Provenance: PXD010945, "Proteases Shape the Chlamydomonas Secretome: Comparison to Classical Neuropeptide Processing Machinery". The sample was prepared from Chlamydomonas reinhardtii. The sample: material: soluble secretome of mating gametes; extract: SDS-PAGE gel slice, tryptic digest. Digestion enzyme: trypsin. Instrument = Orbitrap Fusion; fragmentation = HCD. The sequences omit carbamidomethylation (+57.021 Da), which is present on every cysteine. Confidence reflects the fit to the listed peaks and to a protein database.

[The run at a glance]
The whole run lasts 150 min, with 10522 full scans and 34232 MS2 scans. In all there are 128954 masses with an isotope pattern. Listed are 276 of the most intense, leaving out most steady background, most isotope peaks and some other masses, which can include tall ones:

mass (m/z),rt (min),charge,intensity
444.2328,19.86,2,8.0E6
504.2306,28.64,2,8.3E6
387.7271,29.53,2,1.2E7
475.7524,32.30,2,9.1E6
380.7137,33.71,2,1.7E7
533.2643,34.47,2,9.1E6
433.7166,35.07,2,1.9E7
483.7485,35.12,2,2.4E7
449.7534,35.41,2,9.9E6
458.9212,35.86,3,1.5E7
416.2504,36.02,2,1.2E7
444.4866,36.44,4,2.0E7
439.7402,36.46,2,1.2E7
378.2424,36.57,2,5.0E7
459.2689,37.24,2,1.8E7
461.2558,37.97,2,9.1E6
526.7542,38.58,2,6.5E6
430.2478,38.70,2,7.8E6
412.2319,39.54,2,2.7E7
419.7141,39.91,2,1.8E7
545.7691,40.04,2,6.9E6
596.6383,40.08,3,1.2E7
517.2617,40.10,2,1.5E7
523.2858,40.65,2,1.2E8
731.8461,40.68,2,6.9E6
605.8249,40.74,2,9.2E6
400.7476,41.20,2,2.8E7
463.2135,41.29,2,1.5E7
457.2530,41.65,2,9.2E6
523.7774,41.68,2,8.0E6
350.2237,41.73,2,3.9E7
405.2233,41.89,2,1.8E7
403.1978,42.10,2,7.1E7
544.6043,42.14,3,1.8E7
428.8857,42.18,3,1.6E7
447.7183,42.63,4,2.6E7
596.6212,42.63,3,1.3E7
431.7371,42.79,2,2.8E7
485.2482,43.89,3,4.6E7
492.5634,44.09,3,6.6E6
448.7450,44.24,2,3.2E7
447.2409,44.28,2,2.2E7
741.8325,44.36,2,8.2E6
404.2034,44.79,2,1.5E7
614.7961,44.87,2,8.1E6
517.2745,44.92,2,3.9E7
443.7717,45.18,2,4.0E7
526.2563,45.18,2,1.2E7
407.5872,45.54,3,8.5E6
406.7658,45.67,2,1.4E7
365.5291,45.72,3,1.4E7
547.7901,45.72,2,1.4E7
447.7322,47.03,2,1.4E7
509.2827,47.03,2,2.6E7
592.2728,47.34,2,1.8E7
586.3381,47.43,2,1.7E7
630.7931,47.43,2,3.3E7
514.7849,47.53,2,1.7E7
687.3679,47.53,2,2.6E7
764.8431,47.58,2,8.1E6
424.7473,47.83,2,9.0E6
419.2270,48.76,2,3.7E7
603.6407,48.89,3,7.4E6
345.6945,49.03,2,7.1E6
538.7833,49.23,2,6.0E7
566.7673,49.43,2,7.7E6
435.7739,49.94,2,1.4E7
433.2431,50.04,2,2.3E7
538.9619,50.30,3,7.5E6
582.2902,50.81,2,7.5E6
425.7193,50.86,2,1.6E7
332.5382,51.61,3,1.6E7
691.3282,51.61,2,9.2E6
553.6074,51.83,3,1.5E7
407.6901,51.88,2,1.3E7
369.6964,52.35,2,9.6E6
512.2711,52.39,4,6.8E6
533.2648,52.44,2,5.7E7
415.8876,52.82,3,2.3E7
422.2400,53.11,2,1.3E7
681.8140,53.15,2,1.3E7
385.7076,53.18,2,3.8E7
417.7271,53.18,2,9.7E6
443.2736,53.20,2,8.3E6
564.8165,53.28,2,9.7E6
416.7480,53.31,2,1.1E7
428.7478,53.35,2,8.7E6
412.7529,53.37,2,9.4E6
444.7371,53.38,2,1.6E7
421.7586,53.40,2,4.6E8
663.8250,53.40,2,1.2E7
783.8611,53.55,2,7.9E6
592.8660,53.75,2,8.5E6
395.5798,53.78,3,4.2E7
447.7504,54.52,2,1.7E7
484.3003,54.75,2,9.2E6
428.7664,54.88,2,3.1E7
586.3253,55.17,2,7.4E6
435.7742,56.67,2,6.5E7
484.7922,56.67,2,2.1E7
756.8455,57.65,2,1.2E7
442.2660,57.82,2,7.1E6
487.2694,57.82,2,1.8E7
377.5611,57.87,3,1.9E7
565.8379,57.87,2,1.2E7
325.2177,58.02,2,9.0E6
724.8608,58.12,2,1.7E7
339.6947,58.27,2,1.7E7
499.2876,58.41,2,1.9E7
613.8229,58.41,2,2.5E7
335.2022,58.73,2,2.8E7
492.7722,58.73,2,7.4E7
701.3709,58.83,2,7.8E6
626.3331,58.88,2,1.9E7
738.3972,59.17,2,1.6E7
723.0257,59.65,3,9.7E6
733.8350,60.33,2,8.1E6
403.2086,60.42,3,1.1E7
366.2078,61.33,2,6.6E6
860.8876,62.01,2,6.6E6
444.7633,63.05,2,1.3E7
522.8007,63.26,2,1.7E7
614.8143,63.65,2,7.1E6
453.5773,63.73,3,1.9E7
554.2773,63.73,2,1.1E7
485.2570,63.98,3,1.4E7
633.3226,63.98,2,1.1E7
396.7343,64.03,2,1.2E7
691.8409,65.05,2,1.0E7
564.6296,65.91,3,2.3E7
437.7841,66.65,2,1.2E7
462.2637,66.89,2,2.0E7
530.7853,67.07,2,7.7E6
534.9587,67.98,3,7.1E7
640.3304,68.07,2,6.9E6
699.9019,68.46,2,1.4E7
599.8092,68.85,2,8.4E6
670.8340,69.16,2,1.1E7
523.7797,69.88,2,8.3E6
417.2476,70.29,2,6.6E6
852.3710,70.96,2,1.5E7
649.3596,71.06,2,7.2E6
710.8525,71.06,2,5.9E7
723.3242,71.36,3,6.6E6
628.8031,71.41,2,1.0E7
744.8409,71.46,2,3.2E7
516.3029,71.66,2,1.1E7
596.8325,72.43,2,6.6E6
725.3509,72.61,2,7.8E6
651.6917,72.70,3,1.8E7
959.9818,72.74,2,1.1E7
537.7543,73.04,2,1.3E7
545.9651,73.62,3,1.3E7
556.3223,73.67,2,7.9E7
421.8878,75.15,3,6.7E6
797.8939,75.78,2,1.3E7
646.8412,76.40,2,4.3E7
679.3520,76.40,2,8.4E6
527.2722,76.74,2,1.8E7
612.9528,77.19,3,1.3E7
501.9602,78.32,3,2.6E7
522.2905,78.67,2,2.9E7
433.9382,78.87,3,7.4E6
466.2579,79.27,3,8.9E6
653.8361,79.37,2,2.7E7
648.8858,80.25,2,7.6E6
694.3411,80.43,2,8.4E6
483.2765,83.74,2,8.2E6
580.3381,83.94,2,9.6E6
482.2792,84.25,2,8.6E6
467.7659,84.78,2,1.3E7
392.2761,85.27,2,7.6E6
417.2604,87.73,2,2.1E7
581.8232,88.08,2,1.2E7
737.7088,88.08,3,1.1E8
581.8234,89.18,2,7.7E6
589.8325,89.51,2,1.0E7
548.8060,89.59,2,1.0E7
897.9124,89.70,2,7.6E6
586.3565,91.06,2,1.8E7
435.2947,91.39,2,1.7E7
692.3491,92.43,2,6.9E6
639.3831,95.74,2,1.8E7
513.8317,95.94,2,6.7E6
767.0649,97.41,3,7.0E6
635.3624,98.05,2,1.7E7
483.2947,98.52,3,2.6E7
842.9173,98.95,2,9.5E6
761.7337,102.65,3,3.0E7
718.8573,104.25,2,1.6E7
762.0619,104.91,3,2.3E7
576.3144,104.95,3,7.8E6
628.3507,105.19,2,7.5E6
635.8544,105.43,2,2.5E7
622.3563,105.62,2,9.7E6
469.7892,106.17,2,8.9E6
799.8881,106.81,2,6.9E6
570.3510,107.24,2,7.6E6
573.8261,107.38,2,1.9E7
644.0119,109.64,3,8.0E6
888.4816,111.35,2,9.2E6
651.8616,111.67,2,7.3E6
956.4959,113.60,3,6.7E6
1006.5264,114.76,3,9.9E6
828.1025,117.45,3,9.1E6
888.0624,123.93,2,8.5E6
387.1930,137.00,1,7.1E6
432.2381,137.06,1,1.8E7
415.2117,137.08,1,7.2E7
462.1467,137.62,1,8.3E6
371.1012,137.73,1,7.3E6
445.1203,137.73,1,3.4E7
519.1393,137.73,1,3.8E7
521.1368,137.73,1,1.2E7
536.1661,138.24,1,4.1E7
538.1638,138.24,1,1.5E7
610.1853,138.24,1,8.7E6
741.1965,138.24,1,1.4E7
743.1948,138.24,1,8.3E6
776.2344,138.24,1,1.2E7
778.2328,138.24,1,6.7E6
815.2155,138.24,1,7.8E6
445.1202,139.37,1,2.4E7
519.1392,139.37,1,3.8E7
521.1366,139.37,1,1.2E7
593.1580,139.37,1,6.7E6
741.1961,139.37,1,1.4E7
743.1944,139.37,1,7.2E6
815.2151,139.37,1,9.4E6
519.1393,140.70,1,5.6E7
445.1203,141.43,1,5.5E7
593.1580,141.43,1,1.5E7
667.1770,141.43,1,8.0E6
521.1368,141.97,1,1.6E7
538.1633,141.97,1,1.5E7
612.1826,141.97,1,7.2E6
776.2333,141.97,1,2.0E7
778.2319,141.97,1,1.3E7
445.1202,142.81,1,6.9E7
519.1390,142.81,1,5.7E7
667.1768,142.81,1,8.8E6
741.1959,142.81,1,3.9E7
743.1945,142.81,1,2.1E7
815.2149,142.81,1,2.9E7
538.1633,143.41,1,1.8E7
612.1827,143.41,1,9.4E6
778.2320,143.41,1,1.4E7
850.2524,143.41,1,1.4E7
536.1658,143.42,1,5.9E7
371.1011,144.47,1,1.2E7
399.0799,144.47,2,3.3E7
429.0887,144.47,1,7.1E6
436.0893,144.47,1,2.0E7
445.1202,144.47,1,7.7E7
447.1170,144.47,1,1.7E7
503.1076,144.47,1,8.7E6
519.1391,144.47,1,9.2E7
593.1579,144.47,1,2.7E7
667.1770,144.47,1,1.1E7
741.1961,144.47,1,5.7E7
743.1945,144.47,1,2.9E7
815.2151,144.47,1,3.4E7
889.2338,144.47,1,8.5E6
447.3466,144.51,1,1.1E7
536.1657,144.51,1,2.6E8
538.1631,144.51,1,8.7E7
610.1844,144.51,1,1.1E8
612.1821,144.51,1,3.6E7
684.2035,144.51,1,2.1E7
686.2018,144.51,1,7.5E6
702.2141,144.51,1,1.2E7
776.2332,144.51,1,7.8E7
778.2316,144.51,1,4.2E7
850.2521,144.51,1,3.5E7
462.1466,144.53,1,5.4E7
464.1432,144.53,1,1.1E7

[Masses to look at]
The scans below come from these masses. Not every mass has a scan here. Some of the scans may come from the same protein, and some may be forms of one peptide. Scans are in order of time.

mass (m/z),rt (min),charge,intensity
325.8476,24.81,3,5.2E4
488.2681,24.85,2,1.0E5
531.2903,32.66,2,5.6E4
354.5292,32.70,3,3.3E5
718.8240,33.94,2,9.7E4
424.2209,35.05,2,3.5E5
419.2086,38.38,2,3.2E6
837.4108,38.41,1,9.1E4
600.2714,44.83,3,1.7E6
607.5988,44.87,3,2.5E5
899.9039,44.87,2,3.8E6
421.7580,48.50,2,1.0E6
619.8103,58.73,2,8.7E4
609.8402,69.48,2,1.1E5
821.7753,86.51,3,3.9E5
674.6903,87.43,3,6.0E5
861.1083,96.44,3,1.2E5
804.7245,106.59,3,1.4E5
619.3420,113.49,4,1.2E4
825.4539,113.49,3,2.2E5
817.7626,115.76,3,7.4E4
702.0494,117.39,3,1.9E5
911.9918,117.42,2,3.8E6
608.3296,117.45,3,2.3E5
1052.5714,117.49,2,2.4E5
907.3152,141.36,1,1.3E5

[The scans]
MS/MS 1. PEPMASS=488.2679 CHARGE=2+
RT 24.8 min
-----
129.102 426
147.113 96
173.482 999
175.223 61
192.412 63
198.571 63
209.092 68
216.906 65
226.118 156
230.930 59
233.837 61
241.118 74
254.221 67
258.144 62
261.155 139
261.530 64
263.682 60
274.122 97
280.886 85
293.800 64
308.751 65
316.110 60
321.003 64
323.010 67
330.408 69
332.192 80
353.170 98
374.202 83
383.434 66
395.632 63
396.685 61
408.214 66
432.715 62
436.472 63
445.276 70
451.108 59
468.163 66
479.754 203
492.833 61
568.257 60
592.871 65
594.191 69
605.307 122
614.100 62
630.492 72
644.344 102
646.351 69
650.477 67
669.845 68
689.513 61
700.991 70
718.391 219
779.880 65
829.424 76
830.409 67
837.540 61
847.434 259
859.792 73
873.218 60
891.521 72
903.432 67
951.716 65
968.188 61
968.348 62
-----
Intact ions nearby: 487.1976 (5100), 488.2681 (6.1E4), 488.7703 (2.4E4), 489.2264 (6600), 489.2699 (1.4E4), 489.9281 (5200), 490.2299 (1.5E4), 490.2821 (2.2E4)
Matched peaks:
y1	147.11
y2	261.16
y3	332.19
y4	445.28
y5	605.31
y6	718.39
y7	847.43
b2	258.14
b5	644.34
b7	829.42
y1-H2O	129.10
y7-NH3	830.41
b2-NH3	241.12
precursor-NH3++	479.75
Hits:
#1 KEICLANK	high, 99%
Source protein: 1-deoxy-D-xylulose-5-phosphate reductoisomerase (CHLRE_12g546050v5, A0A2K3D6J2)

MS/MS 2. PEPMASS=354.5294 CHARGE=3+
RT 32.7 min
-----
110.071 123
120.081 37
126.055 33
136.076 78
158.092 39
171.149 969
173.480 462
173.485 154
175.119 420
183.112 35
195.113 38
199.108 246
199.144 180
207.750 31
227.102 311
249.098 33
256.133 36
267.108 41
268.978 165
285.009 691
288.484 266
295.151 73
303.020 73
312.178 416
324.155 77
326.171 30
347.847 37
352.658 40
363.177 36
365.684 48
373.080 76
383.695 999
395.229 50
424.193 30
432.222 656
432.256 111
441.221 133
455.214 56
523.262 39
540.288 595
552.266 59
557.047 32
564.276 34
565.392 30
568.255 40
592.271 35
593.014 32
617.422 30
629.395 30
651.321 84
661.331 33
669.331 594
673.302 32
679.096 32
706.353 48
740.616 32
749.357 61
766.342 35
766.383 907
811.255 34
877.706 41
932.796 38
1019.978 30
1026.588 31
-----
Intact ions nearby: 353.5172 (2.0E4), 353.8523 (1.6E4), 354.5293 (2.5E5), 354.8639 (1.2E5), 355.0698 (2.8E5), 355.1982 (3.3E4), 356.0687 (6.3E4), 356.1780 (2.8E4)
Matched peaks:
y1	175.12
y2	312.18
y3	441.22
y4	540.29
y5	669.33
y6	766.38
y6++	383.70
y6+++	256.13
y7++	432.22
y7+++	288.48
b2	199.14
y1-NH3	158.09
y2-NH3	295.15
y3-NH3	424.19
y4-NH3	523.26
y5-H2O	651.32
y6-NH3	749.36
a2	171.15
internal PP	195.11
internal PE-CO	199.11
internal PE	227.10
internal EH-H2O	249.10
internal EH	267.11
internal PPE	324.16
internal PEV	326.17
internal PEVE	455.21
internal PPEVE	552.27
internal PEVEH	592.27
imm(H)	110.07
Hits:
#1 VVPPEVEHR	high, 99%
Source protein: 1-deoxy-D-xylulose-5-phosphate reductoisomerase (CHLRE_12g546050v5, A0A2K3D6J2)

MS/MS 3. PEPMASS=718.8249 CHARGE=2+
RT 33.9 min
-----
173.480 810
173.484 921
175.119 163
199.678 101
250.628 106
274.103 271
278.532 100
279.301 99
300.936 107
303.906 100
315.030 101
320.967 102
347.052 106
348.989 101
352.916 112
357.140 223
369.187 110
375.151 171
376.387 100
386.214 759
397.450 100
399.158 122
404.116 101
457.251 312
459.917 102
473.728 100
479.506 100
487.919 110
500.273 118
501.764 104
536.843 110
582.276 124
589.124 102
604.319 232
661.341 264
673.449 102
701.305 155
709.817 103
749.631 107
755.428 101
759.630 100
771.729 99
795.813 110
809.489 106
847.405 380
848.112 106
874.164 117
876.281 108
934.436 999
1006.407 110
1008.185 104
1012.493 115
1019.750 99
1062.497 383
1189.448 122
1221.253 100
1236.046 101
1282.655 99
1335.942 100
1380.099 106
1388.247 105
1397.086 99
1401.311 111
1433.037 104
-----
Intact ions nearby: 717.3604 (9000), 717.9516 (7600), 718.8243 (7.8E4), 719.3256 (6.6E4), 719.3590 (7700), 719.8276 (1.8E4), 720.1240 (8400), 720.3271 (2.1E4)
Matched peaks:
y1	175.12
y3	386.21
y4	457.25
y5	604.32
y6	661.34
y8	847.41
y9	934.44
y10	1062.50
y11++	582.28
b3	274.10
b4	375.15
y3-NH3	369.19
b4-H2O	357.14
precursor-H2O++	709.82
Hits:
#1 SGETQSEGGFAPNR	high, 99%
Source protein: Oxygen-evolving enhancer protein 2, chloroplastic (PSBP, P11471)

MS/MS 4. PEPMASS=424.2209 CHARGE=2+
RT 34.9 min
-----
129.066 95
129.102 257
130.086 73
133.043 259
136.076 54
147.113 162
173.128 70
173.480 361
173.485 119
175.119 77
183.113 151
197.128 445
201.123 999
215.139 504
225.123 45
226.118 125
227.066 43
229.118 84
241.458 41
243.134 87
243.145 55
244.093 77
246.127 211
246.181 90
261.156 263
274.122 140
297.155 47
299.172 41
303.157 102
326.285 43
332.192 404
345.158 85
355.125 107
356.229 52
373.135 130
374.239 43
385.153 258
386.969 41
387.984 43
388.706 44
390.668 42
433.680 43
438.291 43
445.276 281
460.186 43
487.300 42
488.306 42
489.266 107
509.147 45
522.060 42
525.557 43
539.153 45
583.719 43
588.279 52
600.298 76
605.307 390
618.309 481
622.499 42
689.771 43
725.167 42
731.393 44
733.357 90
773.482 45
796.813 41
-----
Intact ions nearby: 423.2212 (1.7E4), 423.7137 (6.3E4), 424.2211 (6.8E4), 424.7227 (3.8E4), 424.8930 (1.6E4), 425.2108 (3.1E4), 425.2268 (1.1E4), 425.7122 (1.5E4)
Relative to scan 1, this peptide measures about 128.09 Da lighter. The peaks in common include that scan's y1, y2, y3, y4 and y5.
Matched peaks:
y1	147.11
y2	261.16
y3	332.19
y4	445.28
y5	605.31
y5++	303.16
b2	243.13
y1-H2O	129.10
y1-NH3	130.09
y2-H2O	243.15
y5-NH3	588.28
b2-H2O	225.12
b3-H2O	385.15
a2	215.14
internal LAN	299.17
internal CLA	345.16
imm(C(cam))	133.04
Hits:
#1 EICLANK	high, 99%
Source protein: 1-deoxy-D-xylulose-5-phosphate reductoisomerase (CHLRE_12g546050v5, A0A2K3D6J2)

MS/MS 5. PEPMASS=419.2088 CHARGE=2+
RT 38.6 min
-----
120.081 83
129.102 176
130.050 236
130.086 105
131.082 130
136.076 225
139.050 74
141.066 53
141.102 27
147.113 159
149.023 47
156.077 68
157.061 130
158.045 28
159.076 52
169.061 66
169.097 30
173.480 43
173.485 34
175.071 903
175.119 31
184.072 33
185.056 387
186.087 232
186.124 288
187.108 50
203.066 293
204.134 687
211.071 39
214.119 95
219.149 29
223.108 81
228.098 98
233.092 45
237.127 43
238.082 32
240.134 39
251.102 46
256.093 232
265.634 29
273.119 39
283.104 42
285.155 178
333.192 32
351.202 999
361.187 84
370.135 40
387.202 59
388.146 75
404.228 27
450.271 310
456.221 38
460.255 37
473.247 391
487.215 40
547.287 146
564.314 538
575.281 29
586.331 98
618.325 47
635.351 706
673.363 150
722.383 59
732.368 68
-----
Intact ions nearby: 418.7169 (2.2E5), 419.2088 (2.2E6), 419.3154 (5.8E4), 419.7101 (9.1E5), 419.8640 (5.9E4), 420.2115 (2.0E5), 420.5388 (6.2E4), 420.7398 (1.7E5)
Matched peaks:
y1	147.11
y2	204.13
y3	351.20
y4	450.27
y5	564.31
y6	635.35
y7	722.38
b2	203.07
b4	388.15
b5	487.22
y1-H2O	129.10
y1-NH3	130.09
y2-H2O	186.12
y2-NH3	187.11
y3-H2O	333.19
y5-NH3	547.29
y6-NH3	618.33
b2-H2O	185.06
b3-H2O	256.09
b4-H2O	370.14
a2	175.07
internal SA-CO	131.08
internal SA-H2O	141.07
internal SA	159.08
internal AN	186.09
internal NV	214.12
internal SAN	273.12
internal ANV	285.16
internal NVF	361.19
imm(F)	120.08
Hits:
#1 DSANVFGK	high, 99%
Source protein: Oxygen-evolving enhancer protein 2, chloroplastic (PSBP, P11471)

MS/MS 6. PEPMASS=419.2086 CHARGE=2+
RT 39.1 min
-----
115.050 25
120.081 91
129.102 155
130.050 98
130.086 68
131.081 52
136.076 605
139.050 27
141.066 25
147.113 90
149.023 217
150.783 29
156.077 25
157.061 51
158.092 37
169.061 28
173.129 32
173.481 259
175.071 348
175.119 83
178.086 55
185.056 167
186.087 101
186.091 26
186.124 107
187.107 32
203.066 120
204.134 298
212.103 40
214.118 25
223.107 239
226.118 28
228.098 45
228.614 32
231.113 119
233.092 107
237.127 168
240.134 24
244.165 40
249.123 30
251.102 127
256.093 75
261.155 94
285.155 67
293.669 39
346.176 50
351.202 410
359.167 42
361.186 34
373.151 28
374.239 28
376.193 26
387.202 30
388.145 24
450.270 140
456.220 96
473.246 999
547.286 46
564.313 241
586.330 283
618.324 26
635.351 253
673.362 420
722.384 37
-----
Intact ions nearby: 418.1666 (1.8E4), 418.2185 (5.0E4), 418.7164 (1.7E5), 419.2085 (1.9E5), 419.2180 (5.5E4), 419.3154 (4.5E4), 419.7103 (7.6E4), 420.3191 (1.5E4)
Same precursor as scan 5. Recurring here: that scan's b4, y1, y2, y3, y4, y5, y6 and y7.
Matched peaks:
y1	147.11
y2	204.13
y3	351.20
y4	450.27
y5	564.31
y6	635.35
y7	722.38
b2	203.07
b4	388.15
y1-H2O	129.10
y1-NH3	130.09
y2-H2O	186.12
y2-NH3	187.11
y5-NH3	547.29
y6-NH3	618.32
b2-H2O	185.06
b3-H2O	256.09
a2	175.07
internal ANV	285.16
internal NVF	361.19
imm(F)	120.08
Hits:
#1 DSANVFGK	high, 99%
Source protein: Oxygen-evolving enhancer protein 2, chloroplastic (PSBP, P11471)

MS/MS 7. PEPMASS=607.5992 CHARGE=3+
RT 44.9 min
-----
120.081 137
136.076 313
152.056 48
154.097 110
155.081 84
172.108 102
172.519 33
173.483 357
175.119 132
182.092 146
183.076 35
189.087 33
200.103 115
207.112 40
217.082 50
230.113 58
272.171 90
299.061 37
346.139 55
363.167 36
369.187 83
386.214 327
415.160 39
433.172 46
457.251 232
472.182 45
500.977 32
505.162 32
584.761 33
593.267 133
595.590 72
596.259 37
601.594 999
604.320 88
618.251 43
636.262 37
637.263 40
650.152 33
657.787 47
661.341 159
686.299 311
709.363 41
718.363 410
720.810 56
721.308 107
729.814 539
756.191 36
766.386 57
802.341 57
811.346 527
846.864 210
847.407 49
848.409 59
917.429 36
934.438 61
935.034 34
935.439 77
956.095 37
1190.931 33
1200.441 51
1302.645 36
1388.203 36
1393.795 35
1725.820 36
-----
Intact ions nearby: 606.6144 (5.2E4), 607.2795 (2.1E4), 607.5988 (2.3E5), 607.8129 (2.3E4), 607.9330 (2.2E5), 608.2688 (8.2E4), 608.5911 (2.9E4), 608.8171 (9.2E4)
Matched peaks: nothing assigned
Hits: no reliable match

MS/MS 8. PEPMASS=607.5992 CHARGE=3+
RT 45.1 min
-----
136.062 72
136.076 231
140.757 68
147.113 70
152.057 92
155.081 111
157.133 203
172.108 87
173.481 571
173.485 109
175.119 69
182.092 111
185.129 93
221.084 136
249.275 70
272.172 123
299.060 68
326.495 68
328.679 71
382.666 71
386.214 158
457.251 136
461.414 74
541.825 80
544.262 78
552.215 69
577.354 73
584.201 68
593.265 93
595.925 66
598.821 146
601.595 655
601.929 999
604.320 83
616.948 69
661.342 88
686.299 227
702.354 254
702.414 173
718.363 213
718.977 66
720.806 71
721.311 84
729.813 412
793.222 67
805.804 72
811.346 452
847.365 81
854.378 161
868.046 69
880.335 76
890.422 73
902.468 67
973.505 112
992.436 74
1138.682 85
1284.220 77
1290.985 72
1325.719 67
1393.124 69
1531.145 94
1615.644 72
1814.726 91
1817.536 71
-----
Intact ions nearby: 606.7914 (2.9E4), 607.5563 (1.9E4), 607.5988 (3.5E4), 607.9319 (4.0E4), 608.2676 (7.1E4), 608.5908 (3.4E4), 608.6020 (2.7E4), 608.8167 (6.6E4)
Compared with scan 3, the neutral mass is about 384.14 Da heavier. Shared peaks include scan 3's y1, y3, y4, y5 and y6.
Matched peaks:
y1	175.12
y3	386.21
y4	457.25
y5	604.32
y6	661.34
y7	718.36
y11++	593.27
y13++	686.30
y14++	729.81
y15++	811.35
y14-H2O++	720.81
b2-H2O	182.09
b8-H2O	847.37
a2	172.11
precursor-H2O+++	601.60
precursor-NH3+++	601.93
imm(Y)	136.08
y14-H2O++ iso1	721.31
Hits:
#1 QAYSGETQSEGGFAPNR, carrying a sodium ion in place of a proton (+21.982 Da) at an undetermined site	fairly high, 90%
Source protein: Oxygen-evolving enhancer protein 2, chloroplastic (PSBP, P11471)

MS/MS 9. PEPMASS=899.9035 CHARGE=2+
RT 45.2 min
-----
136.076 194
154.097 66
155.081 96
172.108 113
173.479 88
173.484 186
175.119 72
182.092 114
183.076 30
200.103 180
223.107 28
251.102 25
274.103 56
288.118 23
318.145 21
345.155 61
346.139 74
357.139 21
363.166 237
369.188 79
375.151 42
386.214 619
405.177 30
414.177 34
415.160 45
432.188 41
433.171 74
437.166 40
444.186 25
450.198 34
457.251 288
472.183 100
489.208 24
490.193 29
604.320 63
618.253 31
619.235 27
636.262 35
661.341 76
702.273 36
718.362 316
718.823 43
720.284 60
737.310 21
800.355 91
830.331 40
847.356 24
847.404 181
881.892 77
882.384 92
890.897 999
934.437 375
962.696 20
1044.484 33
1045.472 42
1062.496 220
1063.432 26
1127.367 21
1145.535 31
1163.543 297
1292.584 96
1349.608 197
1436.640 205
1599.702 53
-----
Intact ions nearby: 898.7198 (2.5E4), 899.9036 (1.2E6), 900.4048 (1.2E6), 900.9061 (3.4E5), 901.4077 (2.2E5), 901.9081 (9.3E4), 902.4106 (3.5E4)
Compared with scan 8, the neutral mass is about 21.98 Da lighter. The peaks in common include scan 8's y1, y3, y4, y5, y6 and y7. Shifted by that mass, divided by the ion's charge: scan 8's y14++ to 718.82, y15++ to 800.36.
Matched peaks:
y1	175.12
y3	386.21
y4	457.25
y5	604.32
y6	661.34
y7	718.36
y8	847.40
y9	934.44
y10	1062.50
y11	1163.54
y12	1292.58
y13	1349.61
y14	1436.64
y14++	718.82
y15	1599.70
y15++	800.36
b2	200.10
b3	363.17
b4	450.20
b6	636.26
b7	737.31
y3-NH3	369.19
y10-H2O	1044.48
y10-NH3	1045.47
y11-H2O	1145.54
b2-H2O	182.09
b2-NH3	183.08
b3-H2O	345.16
b3-NH3	346.14
b4-H2O	432.19
b4-NH3	433.17
b5-H2O	489.21
b5-NH3	490.19
b6-H2O	618.25
b6-NH3	619.24
b7-NH3	720.28
b8-H2O	847.36
b10-H2O	1063.43
a2	172.11
precursor-H2O++	890.90
internal YS-CO	223.11
internal YS	251.10
internal SGE	274.10
internal GET	288.12
internal SGET	375.15
internal YSGE	437.17
imm(Y)	136.08
Hits:
#1 QAYSGETQSEGGFAPNR	high, 99%
Source protein: Oxygen-evolving enhancer protein 2, chloroplastic (PSBP, P11471)

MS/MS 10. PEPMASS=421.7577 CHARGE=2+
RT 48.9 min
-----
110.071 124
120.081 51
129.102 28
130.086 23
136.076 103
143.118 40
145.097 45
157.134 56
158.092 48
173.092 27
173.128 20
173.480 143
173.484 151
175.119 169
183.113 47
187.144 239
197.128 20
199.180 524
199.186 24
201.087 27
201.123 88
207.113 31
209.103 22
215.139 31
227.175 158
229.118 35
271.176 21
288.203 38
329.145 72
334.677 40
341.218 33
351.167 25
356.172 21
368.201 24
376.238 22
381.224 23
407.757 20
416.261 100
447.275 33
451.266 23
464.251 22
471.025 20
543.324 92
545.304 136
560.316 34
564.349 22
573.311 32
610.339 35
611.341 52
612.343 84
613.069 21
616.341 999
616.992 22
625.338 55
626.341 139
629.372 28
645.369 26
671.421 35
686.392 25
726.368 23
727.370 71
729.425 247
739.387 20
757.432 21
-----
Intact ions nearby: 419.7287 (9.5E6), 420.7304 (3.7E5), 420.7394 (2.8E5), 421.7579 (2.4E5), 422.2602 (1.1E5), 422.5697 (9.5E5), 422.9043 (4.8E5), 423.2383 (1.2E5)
Matched peaks:
y1	175.12
y2	288.20
y3	416.26
y4	545.30
y5	616.34
y6	729.43
b2	227.18
y1-NH3	158.09
y2-NH3	271.18
a2	199.18
internal AE-CO	173.09
internal AE	201.09
internal AEQ	329.15
Hits:
#1 LLAEQIR	high, 99%
Source protein: 1-deoxy-D-xylulose-5-phosphate reductoisomerase (CHLRE_12g546050v5, A0A2K3D6J2)

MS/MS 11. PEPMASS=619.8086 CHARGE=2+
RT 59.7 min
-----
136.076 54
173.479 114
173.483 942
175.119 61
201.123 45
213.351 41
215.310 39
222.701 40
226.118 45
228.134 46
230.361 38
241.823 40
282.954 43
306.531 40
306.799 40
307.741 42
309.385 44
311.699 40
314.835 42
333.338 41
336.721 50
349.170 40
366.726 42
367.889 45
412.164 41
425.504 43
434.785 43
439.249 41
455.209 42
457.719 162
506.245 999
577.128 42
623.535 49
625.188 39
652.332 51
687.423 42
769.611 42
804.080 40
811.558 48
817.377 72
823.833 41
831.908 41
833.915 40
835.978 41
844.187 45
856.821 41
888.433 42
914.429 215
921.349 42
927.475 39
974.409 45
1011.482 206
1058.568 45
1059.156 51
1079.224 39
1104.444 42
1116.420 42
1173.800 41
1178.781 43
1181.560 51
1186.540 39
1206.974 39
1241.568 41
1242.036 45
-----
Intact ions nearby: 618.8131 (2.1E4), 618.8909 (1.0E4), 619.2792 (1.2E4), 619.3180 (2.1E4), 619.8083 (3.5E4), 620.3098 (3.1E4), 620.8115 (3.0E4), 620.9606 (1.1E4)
Matched peaks:
y1	175.12
y6	817.38
y7	914.43
y7++	457.72
y8	1011.48
y8++	506.25
b3	228.13
Hits:
#1 GAVPPACWPQR	medium, 70%
Source protein: 1-deoxy-D-xylulose-5-phosphate reductoisomerase (CHLRE_12g546050v5, A0A2K3D6J2), if the peptide is right

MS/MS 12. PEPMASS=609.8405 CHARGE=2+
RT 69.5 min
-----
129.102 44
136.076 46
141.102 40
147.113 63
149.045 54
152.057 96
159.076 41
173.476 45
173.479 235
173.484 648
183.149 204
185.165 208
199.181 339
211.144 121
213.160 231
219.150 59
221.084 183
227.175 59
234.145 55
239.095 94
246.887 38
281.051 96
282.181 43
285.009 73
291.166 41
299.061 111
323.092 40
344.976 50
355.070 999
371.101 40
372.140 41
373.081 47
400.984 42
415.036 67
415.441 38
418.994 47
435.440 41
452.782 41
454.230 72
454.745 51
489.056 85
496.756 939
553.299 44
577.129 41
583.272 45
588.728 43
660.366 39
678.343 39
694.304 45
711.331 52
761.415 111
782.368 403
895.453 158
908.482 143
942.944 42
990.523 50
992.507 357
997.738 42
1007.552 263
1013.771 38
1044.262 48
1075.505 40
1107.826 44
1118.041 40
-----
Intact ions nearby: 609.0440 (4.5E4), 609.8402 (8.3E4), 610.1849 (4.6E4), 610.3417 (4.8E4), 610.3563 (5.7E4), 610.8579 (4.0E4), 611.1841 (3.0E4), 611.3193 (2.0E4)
Matched peaks:
y1	147.11
y2	234.15
y3	291.17
y4	454.23
y5	583.27
y6	711.33
y7	782.37
y8	895.45
y9	992.51
y9++	496.76
y10++	553.30
b2	227.18
y1-H2O	129.10
y6-NH3	694.30
a2	199.18
internal PLA	282.18
imm(Y)	136.08
Hits:
#1 ILPLAQEYGSK	high, 99%
Source protein: 1-deoxy-D-xylulose-5-phosphate reductoisomerase (CHLRE_12g546050v5, A0A2K3D6J2)

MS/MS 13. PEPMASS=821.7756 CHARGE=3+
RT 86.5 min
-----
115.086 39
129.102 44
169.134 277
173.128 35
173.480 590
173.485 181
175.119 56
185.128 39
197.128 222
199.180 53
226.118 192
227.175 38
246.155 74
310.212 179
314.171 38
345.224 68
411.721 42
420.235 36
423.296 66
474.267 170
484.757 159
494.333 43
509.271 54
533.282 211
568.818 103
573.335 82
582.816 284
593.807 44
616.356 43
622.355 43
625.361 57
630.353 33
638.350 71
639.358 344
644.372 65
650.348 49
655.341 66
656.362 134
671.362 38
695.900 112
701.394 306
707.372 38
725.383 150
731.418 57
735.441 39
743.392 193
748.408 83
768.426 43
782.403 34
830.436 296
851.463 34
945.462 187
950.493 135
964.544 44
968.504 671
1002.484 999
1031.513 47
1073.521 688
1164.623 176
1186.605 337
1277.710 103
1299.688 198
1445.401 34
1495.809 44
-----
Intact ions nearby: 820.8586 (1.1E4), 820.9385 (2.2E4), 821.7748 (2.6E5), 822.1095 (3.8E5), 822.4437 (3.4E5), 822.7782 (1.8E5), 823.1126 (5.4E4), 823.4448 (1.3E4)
Matched peaks:
y1	175.12
y2	246.16
y3	345.22
y4	474.27
y5	573.34
y6	644.37
y7	701.39
y8	830.44
y9	945.46
y10	1002.48
y11	1073.52
y12	1186.61
y12++	593.81
y13	1299.69
y13++	650.35
y15	1495.81
y15++	748.41
b3	314.17
b6	656.36
b7	743.39
b9	968.50
b9++	484.76
b10++	533.28
b11	1164.62
b11++	582.82
b12	1277.71
b12++	639.36
b13++	695.90
b14++	731.42
b6-H2O	638.35
b7-H2O	725.38
b8-H2O++	411.72
b9-H2O	950.49
b12-H2O++	630.35
internal PV-CO	169.13
internal AI	185.13
internal PV	197.13
internal IL-CO	199.18
internal PQ	226.12
internal IL	227.18
internal PVI	310.21
internal PVIL	423.30
internal PVILA	494.33
Hits:
#1 EAIKDVSPQPVILAGDEGAVEVAR	high, 99%
Source protein: 1-deoxy-D-xylulose-5-phosphate reductoisomerase (CHLRE_12g546050v5, A0A2K3D6J2)

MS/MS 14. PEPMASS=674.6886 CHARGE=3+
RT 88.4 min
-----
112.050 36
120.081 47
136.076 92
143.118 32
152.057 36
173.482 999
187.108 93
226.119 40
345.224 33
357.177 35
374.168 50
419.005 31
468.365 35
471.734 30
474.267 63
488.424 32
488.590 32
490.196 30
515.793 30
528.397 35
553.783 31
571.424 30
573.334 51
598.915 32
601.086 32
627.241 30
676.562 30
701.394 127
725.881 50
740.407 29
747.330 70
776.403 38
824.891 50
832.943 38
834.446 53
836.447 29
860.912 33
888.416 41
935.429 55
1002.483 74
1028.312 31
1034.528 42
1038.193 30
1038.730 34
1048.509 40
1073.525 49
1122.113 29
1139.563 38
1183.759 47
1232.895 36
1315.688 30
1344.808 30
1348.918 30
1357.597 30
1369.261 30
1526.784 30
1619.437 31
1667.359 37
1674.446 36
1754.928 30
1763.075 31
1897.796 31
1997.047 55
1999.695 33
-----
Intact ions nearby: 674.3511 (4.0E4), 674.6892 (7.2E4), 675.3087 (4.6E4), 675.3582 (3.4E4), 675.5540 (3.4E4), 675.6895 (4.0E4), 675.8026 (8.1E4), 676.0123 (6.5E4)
Compared with scan 13, the neutral mass is about 441.26 Da lighter. The peaks in common include scan 13's y3, y4, y5, y7, y10 and y11. Shifted by that mass: that scan's b12 to 836.45 (b8 here).
Matched peaks:
y3	345.22
y4	474.27
y5	573.33
y7	701.39
y10	1002.48
y11	1073.53
b8	836.45
a2	187.11
Hits:
#1 DVSPQPVILAGDEGAVEVAR	fairly high, 90%
Source protein: 1-deoxy-D-xylulose-5-phosphate reductoisomerase (CHLRE_12g546050v5, A0A2K3D6J2)

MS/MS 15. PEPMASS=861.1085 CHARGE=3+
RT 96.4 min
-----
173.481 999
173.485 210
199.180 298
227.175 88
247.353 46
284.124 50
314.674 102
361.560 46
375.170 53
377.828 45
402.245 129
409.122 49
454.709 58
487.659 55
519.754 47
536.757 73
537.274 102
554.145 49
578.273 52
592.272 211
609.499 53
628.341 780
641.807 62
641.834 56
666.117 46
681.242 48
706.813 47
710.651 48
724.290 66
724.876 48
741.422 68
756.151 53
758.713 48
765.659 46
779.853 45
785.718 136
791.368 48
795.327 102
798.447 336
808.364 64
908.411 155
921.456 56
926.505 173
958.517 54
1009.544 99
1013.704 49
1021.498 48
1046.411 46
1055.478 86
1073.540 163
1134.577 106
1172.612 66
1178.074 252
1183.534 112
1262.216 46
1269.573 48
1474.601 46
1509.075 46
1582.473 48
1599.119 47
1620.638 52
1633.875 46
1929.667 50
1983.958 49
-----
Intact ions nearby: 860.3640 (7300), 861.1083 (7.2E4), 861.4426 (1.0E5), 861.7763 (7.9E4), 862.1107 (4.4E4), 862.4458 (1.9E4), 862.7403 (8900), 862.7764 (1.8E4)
Matched peaks:
y4	402.25
y6	628.34
y6++	314.67
y7	741.42
y8	798.45
y9	926.51
y10	1073.54
y10++	537.27
y11	1172.61
y22++	1178.07
y22+++	785.72
b2	227.18
b10	1021.50
b11	1134.58
y10-CH4SO	1009.54
y12-H2O++	641.83
a2	199.18
internal PAD	284.12
internal QVM[+15.9949]	375.17
Hits:
#1 ILPADSEHSAIFQVM[+15.9949]QGLPEGGLR	fairly high, 90%
Source protein: 1-deoxy-D-xylulose-5-phosphate reductoisomerase (CHLRE_12g546050v5, A0A2K3D6J2)

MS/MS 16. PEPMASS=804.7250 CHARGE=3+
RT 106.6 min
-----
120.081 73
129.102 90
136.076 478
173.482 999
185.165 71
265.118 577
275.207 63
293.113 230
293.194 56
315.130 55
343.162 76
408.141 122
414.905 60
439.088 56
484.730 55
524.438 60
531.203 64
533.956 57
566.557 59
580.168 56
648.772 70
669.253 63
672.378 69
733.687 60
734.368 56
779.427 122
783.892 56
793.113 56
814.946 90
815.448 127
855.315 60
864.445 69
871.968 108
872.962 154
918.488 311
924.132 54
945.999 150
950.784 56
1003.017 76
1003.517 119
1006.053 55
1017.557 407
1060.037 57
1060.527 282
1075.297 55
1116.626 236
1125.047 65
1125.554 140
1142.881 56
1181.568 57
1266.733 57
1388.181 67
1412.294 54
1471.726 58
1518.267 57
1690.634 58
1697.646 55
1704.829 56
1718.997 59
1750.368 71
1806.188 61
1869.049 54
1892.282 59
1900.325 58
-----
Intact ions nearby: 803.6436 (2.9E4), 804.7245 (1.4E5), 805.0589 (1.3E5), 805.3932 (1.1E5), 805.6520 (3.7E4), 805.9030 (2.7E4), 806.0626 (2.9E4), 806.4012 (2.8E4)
Matched peaks:
y2	275.21
y6	734.37
y8	918.49
y9	1017.56
y10	1116.63
y12++	672.38
y14++	779.43
y15++	814.95
y17++	946.00
y18++	1003.02
y19++	1060.53
y20++	1125.05
b2	293.11
b3	408.14
b5	669.25
b7	855.32
y1-H2O	129.10
a2	265.12
internal AQD	315.13
internal N[+0.9840]NL	343.16
imm(F)	120.08
imm(Y)	136.08
y15++ iso1	815.45
y18++ iso1	1003.52
y20++ iso1	1125.55
Hits:
#1 YEDNFDAVN[+0.9840]NLVVIAQDTDKK	fairly high, 90%
#2 YEDNFDAVNN[+0.9840]LVVIAQDTDKK	very low, 10%
Source protein: Oxygen-evolving enhancer protein 2, chloroplastic (PSBP, P11471)

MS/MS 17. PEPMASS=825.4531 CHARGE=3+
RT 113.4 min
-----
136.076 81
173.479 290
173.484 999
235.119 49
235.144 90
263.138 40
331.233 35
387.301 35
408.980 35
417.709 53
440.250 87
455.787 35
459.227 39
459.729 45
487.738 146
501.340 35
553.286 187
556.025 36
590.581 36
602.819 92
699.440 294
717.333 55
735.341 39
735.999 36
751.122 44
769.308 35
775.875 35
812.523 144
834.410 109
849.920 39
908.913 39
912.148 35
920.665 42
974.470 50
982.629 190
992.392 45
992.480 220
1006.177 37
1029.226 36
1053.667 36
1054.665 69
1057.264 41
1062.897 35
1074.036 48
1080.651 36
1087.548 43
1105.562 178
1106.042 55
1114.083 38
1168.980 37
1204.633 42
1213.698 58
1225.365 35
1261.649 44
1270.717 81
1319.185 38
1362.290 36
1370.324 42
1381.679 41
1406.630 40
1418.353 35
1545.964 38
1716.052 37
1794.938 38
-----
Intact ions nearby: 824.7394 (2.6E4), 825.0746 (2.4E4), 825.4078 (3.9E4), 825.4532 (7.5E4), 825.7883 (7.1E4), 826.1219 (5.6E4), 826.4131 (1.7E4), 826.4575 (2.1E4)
Matched peaks:
y3	331.23
y5	501.34
y7	699.44
y8	812.52
y10	982.63
y11	1053.67
y12	1213.70
y13	1270.72
b2	235.12
b7	735.34
b8	834.41
b8++	417.71
b10	992.48
b11	1105.56
b11++	553.29
b12	1204.63
b12++	602.82
b13	1261.65
b7-H2O	717.33
b9-H2O++	459.23
b10-H2O	974.47
b10-H2O++	487.74
b11-H2O	1087.55
internal PTVAA	440.25
b9-H2O++ iso1	459.73
Hits:
#1 HPNAESVVTGIVGCAGLLPTVAAIK	high, 99%
Source protein: 1-deoxy-D-xylulose-5-phosphate reductoisomerase (CHLRE_12g546050v5, A0A2K3D6J2)

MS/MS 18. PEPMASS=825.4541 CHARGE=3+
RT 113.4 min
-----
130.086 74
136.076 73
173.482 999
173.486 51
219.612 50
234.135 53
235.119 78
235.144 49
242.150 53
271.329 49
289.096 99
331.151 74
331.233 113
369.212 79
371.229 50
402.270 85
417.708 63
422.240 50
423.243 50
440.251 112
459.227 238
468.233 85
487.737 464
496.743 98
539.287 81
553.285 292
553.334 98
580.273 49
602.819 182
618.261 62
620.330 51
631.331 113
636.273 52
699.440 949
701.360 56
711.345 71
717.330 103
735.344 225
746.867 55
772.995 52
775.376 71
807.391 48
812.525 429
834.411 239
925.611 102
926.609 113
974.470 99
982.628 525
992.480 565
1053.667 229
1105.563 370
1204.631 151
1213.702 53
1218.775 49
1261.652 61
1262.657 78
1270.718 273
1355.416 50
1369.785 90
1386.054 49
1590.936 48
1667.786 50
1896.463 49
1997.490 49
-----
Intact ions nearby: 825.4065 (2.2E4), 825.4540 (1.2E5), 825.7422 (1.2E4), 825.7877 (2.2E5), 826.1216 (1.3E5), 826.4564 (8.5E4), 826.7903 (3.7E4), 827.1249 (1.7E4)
The same precursor as scan 17 and at about the same time. Shared peaks include scan 17's b13, y3, y7, y8, y10, y11, y12 and y13.
Matched peaks:
y3	331.23
y4	402.27
y7	699.44
y8	812.53
y9	925.61
y10	982.63
y11	1053.67
y12	1213.70
y13	1270.72
y14	1369.79
b2	235.12
b6	636.27
b7	735.34
b8	834.41
b8++	417.71
b9++	468.23
b10	992.48
b10++	496.74
b11	1105.56
b11++	553.29
b12	1204.63
b12++	602.82
b13	1261.65
b13++	631.33
b14++	711.35
b15++	746.87
b16++	775.38
y1-NH3	130.09
b3-H2O	331.15
b6-H2O	618.26
b7-H2O	717.33
b9-H2O++	459.23
b10-H2O	974.47
b10-H2O++	487.74
internal AGL	242.15
internal GCA	289.10
internal PTVA	369.21
internal VTGI	371.23
internal PTVAA	440.25
internal PTVAAI	553.33
y9 iso1	926.61
b13 iso1	1262.66
Hits:
#1 HPNAESVVTGIVGCAGLLPTVAAIK	high, 99%
Source protein: 1-deoxy-D-xylulose-5-phosphate reductoisomerase (CHLRE_12g546050v5, A0A2K3D6J2)

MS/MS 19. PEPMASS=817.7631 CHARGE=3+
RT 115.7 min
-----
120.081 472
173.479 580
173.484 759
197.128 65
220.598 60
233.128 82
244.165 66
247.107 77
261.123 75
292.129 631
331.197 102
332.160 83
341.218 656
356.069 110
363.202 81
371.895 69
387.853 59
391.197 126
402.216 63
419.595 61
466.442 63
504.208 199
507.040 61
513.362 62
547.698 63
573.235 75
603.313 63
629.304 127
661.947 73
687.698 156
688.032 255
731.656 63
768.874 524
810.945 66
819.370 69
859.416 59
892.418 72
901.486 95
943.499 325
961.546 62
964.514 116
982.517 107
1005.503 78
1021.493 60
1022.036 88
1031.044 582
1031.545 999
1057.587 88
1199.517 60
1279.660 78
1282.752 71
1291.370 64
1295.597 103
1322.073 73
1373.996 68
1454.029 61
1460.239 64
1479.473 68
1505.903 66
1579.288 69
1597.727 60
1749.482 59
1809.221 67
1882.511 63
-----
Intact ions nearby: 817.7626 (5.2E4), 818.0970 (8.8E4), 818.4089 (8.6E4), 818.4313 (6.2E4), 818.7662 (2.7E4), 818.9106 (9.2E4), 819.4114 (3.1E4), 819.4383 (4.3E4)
Matched peaks:
y3	331.20
y8	943.50
y11	1282.75
y18++	982.52
y19++	1031.04
b3	292.13
b4	391.20
y5-H2O	629.30
y19-H2O++	1022.04
a4	363.20
internal PYA	332.16
internal AKW[+15.9949]	402.22
internal PYAGD	504.21
imm(F)	120.08
y19++ iso1	1031.55
Hits:
#1 SGFVPYAGDGFALLLPAKW[+15.9949]NPSK	low, 40%
Source protein: Oxygen-evolving enhancer protein 2, chloroplastic (PSBP, P11471), if the peptide is right

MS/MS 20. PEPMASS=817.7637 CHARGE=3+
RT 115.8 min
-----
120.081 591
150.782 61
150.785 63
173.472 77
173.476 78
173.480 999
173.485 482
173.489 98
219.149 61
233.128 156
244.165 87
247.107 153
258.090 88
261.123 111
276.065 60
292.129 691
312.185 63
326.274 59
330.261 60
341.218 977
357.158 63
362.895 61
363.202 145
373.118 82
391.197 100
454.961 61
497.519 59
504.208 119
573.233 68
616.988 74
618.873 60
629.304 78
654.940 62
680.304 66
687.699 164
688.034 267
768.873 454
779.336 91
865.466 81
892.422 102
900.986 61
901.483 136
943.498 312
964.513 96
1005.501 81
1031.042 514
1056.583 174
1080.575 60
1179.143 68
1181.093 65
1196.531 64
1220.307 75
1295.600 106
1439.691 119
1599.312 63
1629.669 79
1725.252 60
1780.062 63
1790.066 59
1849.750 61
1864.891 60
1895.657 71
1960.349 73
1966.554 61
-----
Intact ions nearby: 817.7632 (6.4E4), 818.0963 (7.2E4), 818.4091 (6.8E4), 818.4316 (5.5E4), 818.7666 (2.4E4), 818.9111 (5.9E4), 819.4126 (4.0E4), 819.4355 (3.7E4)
Matched peaks:
y8	943.50
y9	1056.58
y16++	865.47
y17++	900.99
y19++	1031.04
y20++	1080.58
b3	292.13
b4	391.20
y5-H2O	629.30
a4	363.20
internal PYAGD	504.21
imm(F)	120.08
Hits:
#1 SGFVPYAGDGFALLLPAKW[+15.9949]NPSK	very low, 35%
Source protein: Oxygen-evolving enhancer protein 2, chloroplastic (PSBP, P11471), if the peptide is right

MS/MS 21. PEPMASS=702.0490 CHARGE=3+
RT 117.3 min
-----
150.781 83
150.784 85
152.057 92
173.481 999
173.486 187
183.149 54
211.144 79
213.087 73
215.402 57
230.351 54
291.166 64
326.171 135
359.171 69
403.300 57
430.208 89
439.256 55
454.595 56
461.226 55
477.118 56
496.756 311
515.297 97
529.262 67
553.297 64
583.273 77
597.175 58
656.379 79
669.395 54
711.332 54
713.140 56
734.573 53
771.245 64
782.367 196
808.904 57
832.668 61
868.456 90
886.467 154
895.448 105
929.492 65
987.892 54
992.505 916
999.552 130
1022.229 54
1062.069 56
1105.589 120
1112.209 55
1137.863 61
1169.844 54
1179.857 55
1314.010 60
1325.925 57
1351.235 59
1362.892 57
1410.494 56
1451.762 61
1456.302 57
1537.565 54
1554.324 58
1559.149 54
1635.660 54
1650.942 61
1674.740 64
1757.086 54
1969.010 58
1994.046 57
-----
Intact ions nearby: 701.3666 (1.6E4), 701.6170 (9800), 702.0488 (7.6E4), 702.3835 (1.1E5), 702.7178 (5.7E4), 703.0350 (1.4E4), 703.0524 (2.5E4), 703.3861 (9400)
Against scan 12, the neutral mass is about 885.46 Da heavier. Shared peaks include scan 12's y3, y5, y6, y7, y8, y9, y9++ and y10++.
Matched peaks:
y3	291.17
y5	583.27
y6	711.33
y7	782.37
y8	895.45
y9	992.51
y9++	496.76
y10	1105.59
y10++	553.30
b9	886.47
b10	999.55
b2-H2O	213.09
b3-H2O	326.17
b4-H2O	439.26
b9-H2O	868.46
internal GGPF	359.17
Hits:
#1 ETLIAGGPFILPLAQEYGSK	fairly high, 90%
Source protein: 1-deoxy-D-xylulose-5-phosphate reductoisomerase (CHLRE_12g546050v5, A0A2K3D6J2)

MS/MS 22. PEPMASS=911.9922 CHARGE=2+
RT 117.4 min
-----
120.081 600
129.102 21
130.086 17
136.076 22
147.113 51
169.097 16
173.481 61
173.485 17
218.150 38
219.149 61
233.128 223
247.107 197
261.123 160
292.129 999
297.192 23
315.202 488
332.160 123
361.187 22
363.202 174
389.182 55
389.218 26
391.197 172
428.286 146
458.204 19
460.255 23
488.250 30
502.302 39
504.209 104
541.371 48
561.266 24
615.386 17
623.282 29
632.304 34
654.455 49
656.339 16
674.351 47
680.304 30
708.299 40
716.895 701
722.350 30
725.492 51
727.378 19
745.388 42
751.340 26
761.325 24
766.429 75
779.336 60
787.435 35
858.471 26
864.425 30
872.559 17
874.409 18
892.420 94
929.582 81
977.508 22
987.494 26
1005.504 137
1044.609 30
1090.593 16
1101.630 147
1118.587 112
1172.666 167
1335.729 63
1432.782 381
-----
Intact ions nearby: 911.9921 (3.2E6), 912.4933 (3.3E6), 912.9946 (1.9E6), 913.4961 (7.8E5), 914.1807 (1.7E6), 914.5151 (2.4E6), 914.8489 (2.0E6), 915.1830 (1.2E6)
Matched peaks:
y1	147.11
y2	218.15
y3	315.20
y4	428.29
y5	541.37
y6	654.46
y7	725.49
y8	872.56
y9	929.58
y10	1044.61
y11	1101.63
y12	1172.67
y13	1335.73
y14	1432.78
y14++	716.90
y15++	766.43
b3	292.13
b4	391.20
b5	488.25
b7	722.35
y1-H2O	129.10
y1-NH3	130.09
y3-H2O	297.19
a4	363.20
a5	460.26
internal PA	169.10
internal PY-CO	233.13
internal PY	261.12
internal PYA	332.16
internal PYAG	389.18
internal GFAL	389.22
internal PYAGD	504.21
imm(F)	120.08
imm(Y)	136.08
Hits:
#1 SGFVPYAGDGFALLLPAK	high, 99%
Source protein: Oxygen-evolving enhancer protein 2, chloroplastic (PSBP, P11471)

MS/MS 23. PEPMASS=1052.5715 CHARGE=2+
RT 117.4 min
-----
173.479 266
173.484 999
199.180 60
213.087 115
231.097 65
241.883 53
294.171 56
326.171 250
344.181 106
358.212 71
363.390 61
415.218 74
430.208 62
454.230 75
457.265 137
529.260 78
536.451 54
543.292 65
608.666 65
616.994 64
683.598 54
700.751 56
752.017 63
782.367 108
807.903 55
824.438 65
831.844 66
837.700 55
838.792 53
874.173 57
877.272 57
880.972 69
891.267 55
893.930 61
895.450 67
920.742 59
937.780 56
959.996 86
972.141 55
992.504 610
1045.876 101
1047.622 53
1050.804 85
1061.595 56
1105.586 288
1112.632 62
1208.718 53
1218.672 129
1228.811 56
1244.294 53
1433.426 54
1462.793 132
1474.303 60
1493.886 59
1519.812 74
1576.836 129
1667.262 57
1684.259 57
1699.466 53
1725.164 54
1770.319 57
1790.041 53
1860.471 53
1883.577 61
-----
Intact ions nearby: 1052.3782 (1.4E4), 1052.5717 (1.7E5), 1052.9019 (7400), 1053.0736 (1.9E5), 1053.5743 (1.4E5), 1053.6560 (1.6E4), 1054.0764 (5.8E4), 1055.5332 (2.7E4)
Same neutral mass as scan 21, at another charge and at about the same time. The peaks in common include scan 21's y7, y8, y9 and y10.
Matched peaks:
y4	454.23
y7	782.37
y8	895.45
y9	992.50
y10	1105.59
y11	1218.67
y13	1462.79
y14	1519.81
y15	1576.84
y16++	824.44
b2	231.10
b3	344.18
b4	457.27
b11	1112.63
b2-H2O	213.09
b3-H2O	326.17
internal PFI	358.21
Hits:
#1 ETLIAGGPFILPLAQEYGSK	high, 99%
Source protein: 1-deoxy-D-xylulose-5-phosphate reductoisomerase (CHLRE_12g546050v5, A0A2K3D6J2)

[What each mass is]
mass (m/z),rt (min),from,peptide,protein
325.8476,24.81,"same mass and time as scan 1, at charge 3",KEICLANK,1-deoxy-D-xylulose-5-phosphate reductoisomerase (A0A2K3D6J2)
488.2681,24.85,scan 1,KEICLANK,1-deoxy-D-xylulose-5-phosphate reductoisomerase (A0A2K3D6J2)
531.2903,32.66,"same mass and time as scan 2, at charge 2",VVPPEVEHR,1-deoxy-D-xylulose-5-phosphate reductoisomerase (A0A2K3D6J2)
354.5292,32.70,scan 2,VVPPEVEHR,1-deoxy-D-xylulose-5-phosphate reductoisomerase (A0A2K3D6J2)
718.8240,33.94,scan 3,SGETQSEGGFAPNR,PSBP
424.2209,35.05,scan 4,EICLANK,1-deoxy-D-xylulose-5-phosphate reductoisomerase (A0A2K3D6J2)
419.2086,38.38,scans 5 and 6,DSANVFGK,PSBP
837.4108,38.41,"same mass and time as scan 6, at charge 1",DSANVFGK,PSBP
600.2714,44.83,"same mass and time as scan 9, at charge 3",QAYSGETQSEGGFAPNR,PSBP
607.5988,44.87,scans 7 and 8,QAYSGETQSEGGFAPNR with a sodium ion in place of a proton (+21.982 Da) (unlocalised),PSBP
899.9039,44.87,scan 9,QAYSGETQSEGGFAPNR,PSBP
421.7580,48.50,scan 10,LLAEQIR,1-deoxy-D-xylulose-5-phosphate reductoisomerase (A0A2K3D6J2)
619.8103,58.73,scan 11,GAVPPACWPQR (uncertain),"1-deoxy-D-xylulose-5-phosphate reductoisomerase (A0A2K3D6J2), if the peptide is right"
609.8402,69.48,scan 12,ILPLAQEYGSK,1-deoxy-D-xylulose-5-phosphate reductoisomerase (A0A2K3D6J2)
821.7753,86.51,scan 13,EAIKDVSPQPVILAGDEGAVEVAR,1-deoxy-D-xylulose-5-phosphate reductoisomerase (A0A2K3D6J2)
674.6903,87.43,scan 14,DVSPQPVILAGDEGAVEVAR,1-deoxy-D-xylulose-5-phosphate reductoisomerase (A0A2K3D6J2)
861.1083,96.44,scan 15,ILPADSEHSAIFQVM[+15.9949]QGLPEGGLR,1-deoxy-D-xylulose-5-phosphate reductoisomerase (A0A2K3D6J2)
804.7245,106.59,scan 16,YEDNFDAVN[+0.9840]NLVVIAQDTDKK (site uncertain),PSBP
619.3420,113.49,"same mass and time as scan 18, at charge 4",HPNAESVVTGIVGCAGLLPTVAAIK,1-deoxy-D-xylulose-5-phosphate reductoisomerase (A0A2K3D6J2)
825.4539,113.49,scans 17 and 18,HPNAESVVTGIVGCAGLLPTVAAIK,1-deoxy-D-xylulose-5-phosphate reductoisomerase (A0A2K3D6J2)
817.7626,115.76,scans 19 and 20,SGFVPYAGDGFALLLPAKW[+15.9949]NPSK (only a guess),"PSBP, if the peptide is right"
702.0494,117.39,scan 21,ETLIAGGPFILPLAQEYGSK,1-deoxy-D-xylulose-5-phosphate reductoisomerase (A0A2K3D6J2)
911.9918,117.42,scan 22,SGFVPYAGDGFALLLPAK,PSBP
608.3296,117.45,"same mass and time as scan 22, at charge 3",SGFVPYAGDGFALLLPAK,PSBP
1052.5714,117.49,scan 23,ETLIAGGPFILPLAQEYGSK,1-deoxy-D-xylulose-5-phosphate reductoisomerase (A0A2K3D6J2)
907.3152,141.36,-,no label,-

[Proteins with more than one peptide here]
- Scans 1, 2, 4, 10, 12, 13, 14, 15, 17, 18, 21 and 23: 10 peptides of 1-deoxy-D-xylulose-5-phosphate reductoisomerase (CHLRE_12g546050v5, A0A2K3D6J2). These scans cover residues 44-52, 95-101, 121-169 and 172-223 of its 455 residues. Scan 11 may belong here too.
- Scans 3, 5, 6, 8, 9, 16 and 22: 5 peptides of Oxygen-evolving enhancer protein 2, chloroplastic (PSBP, P11471). These scans cover residues 61-68, 73-90, 106-126 and 148-164 of its 245 residues. Scans 19 and 20 may belong here too.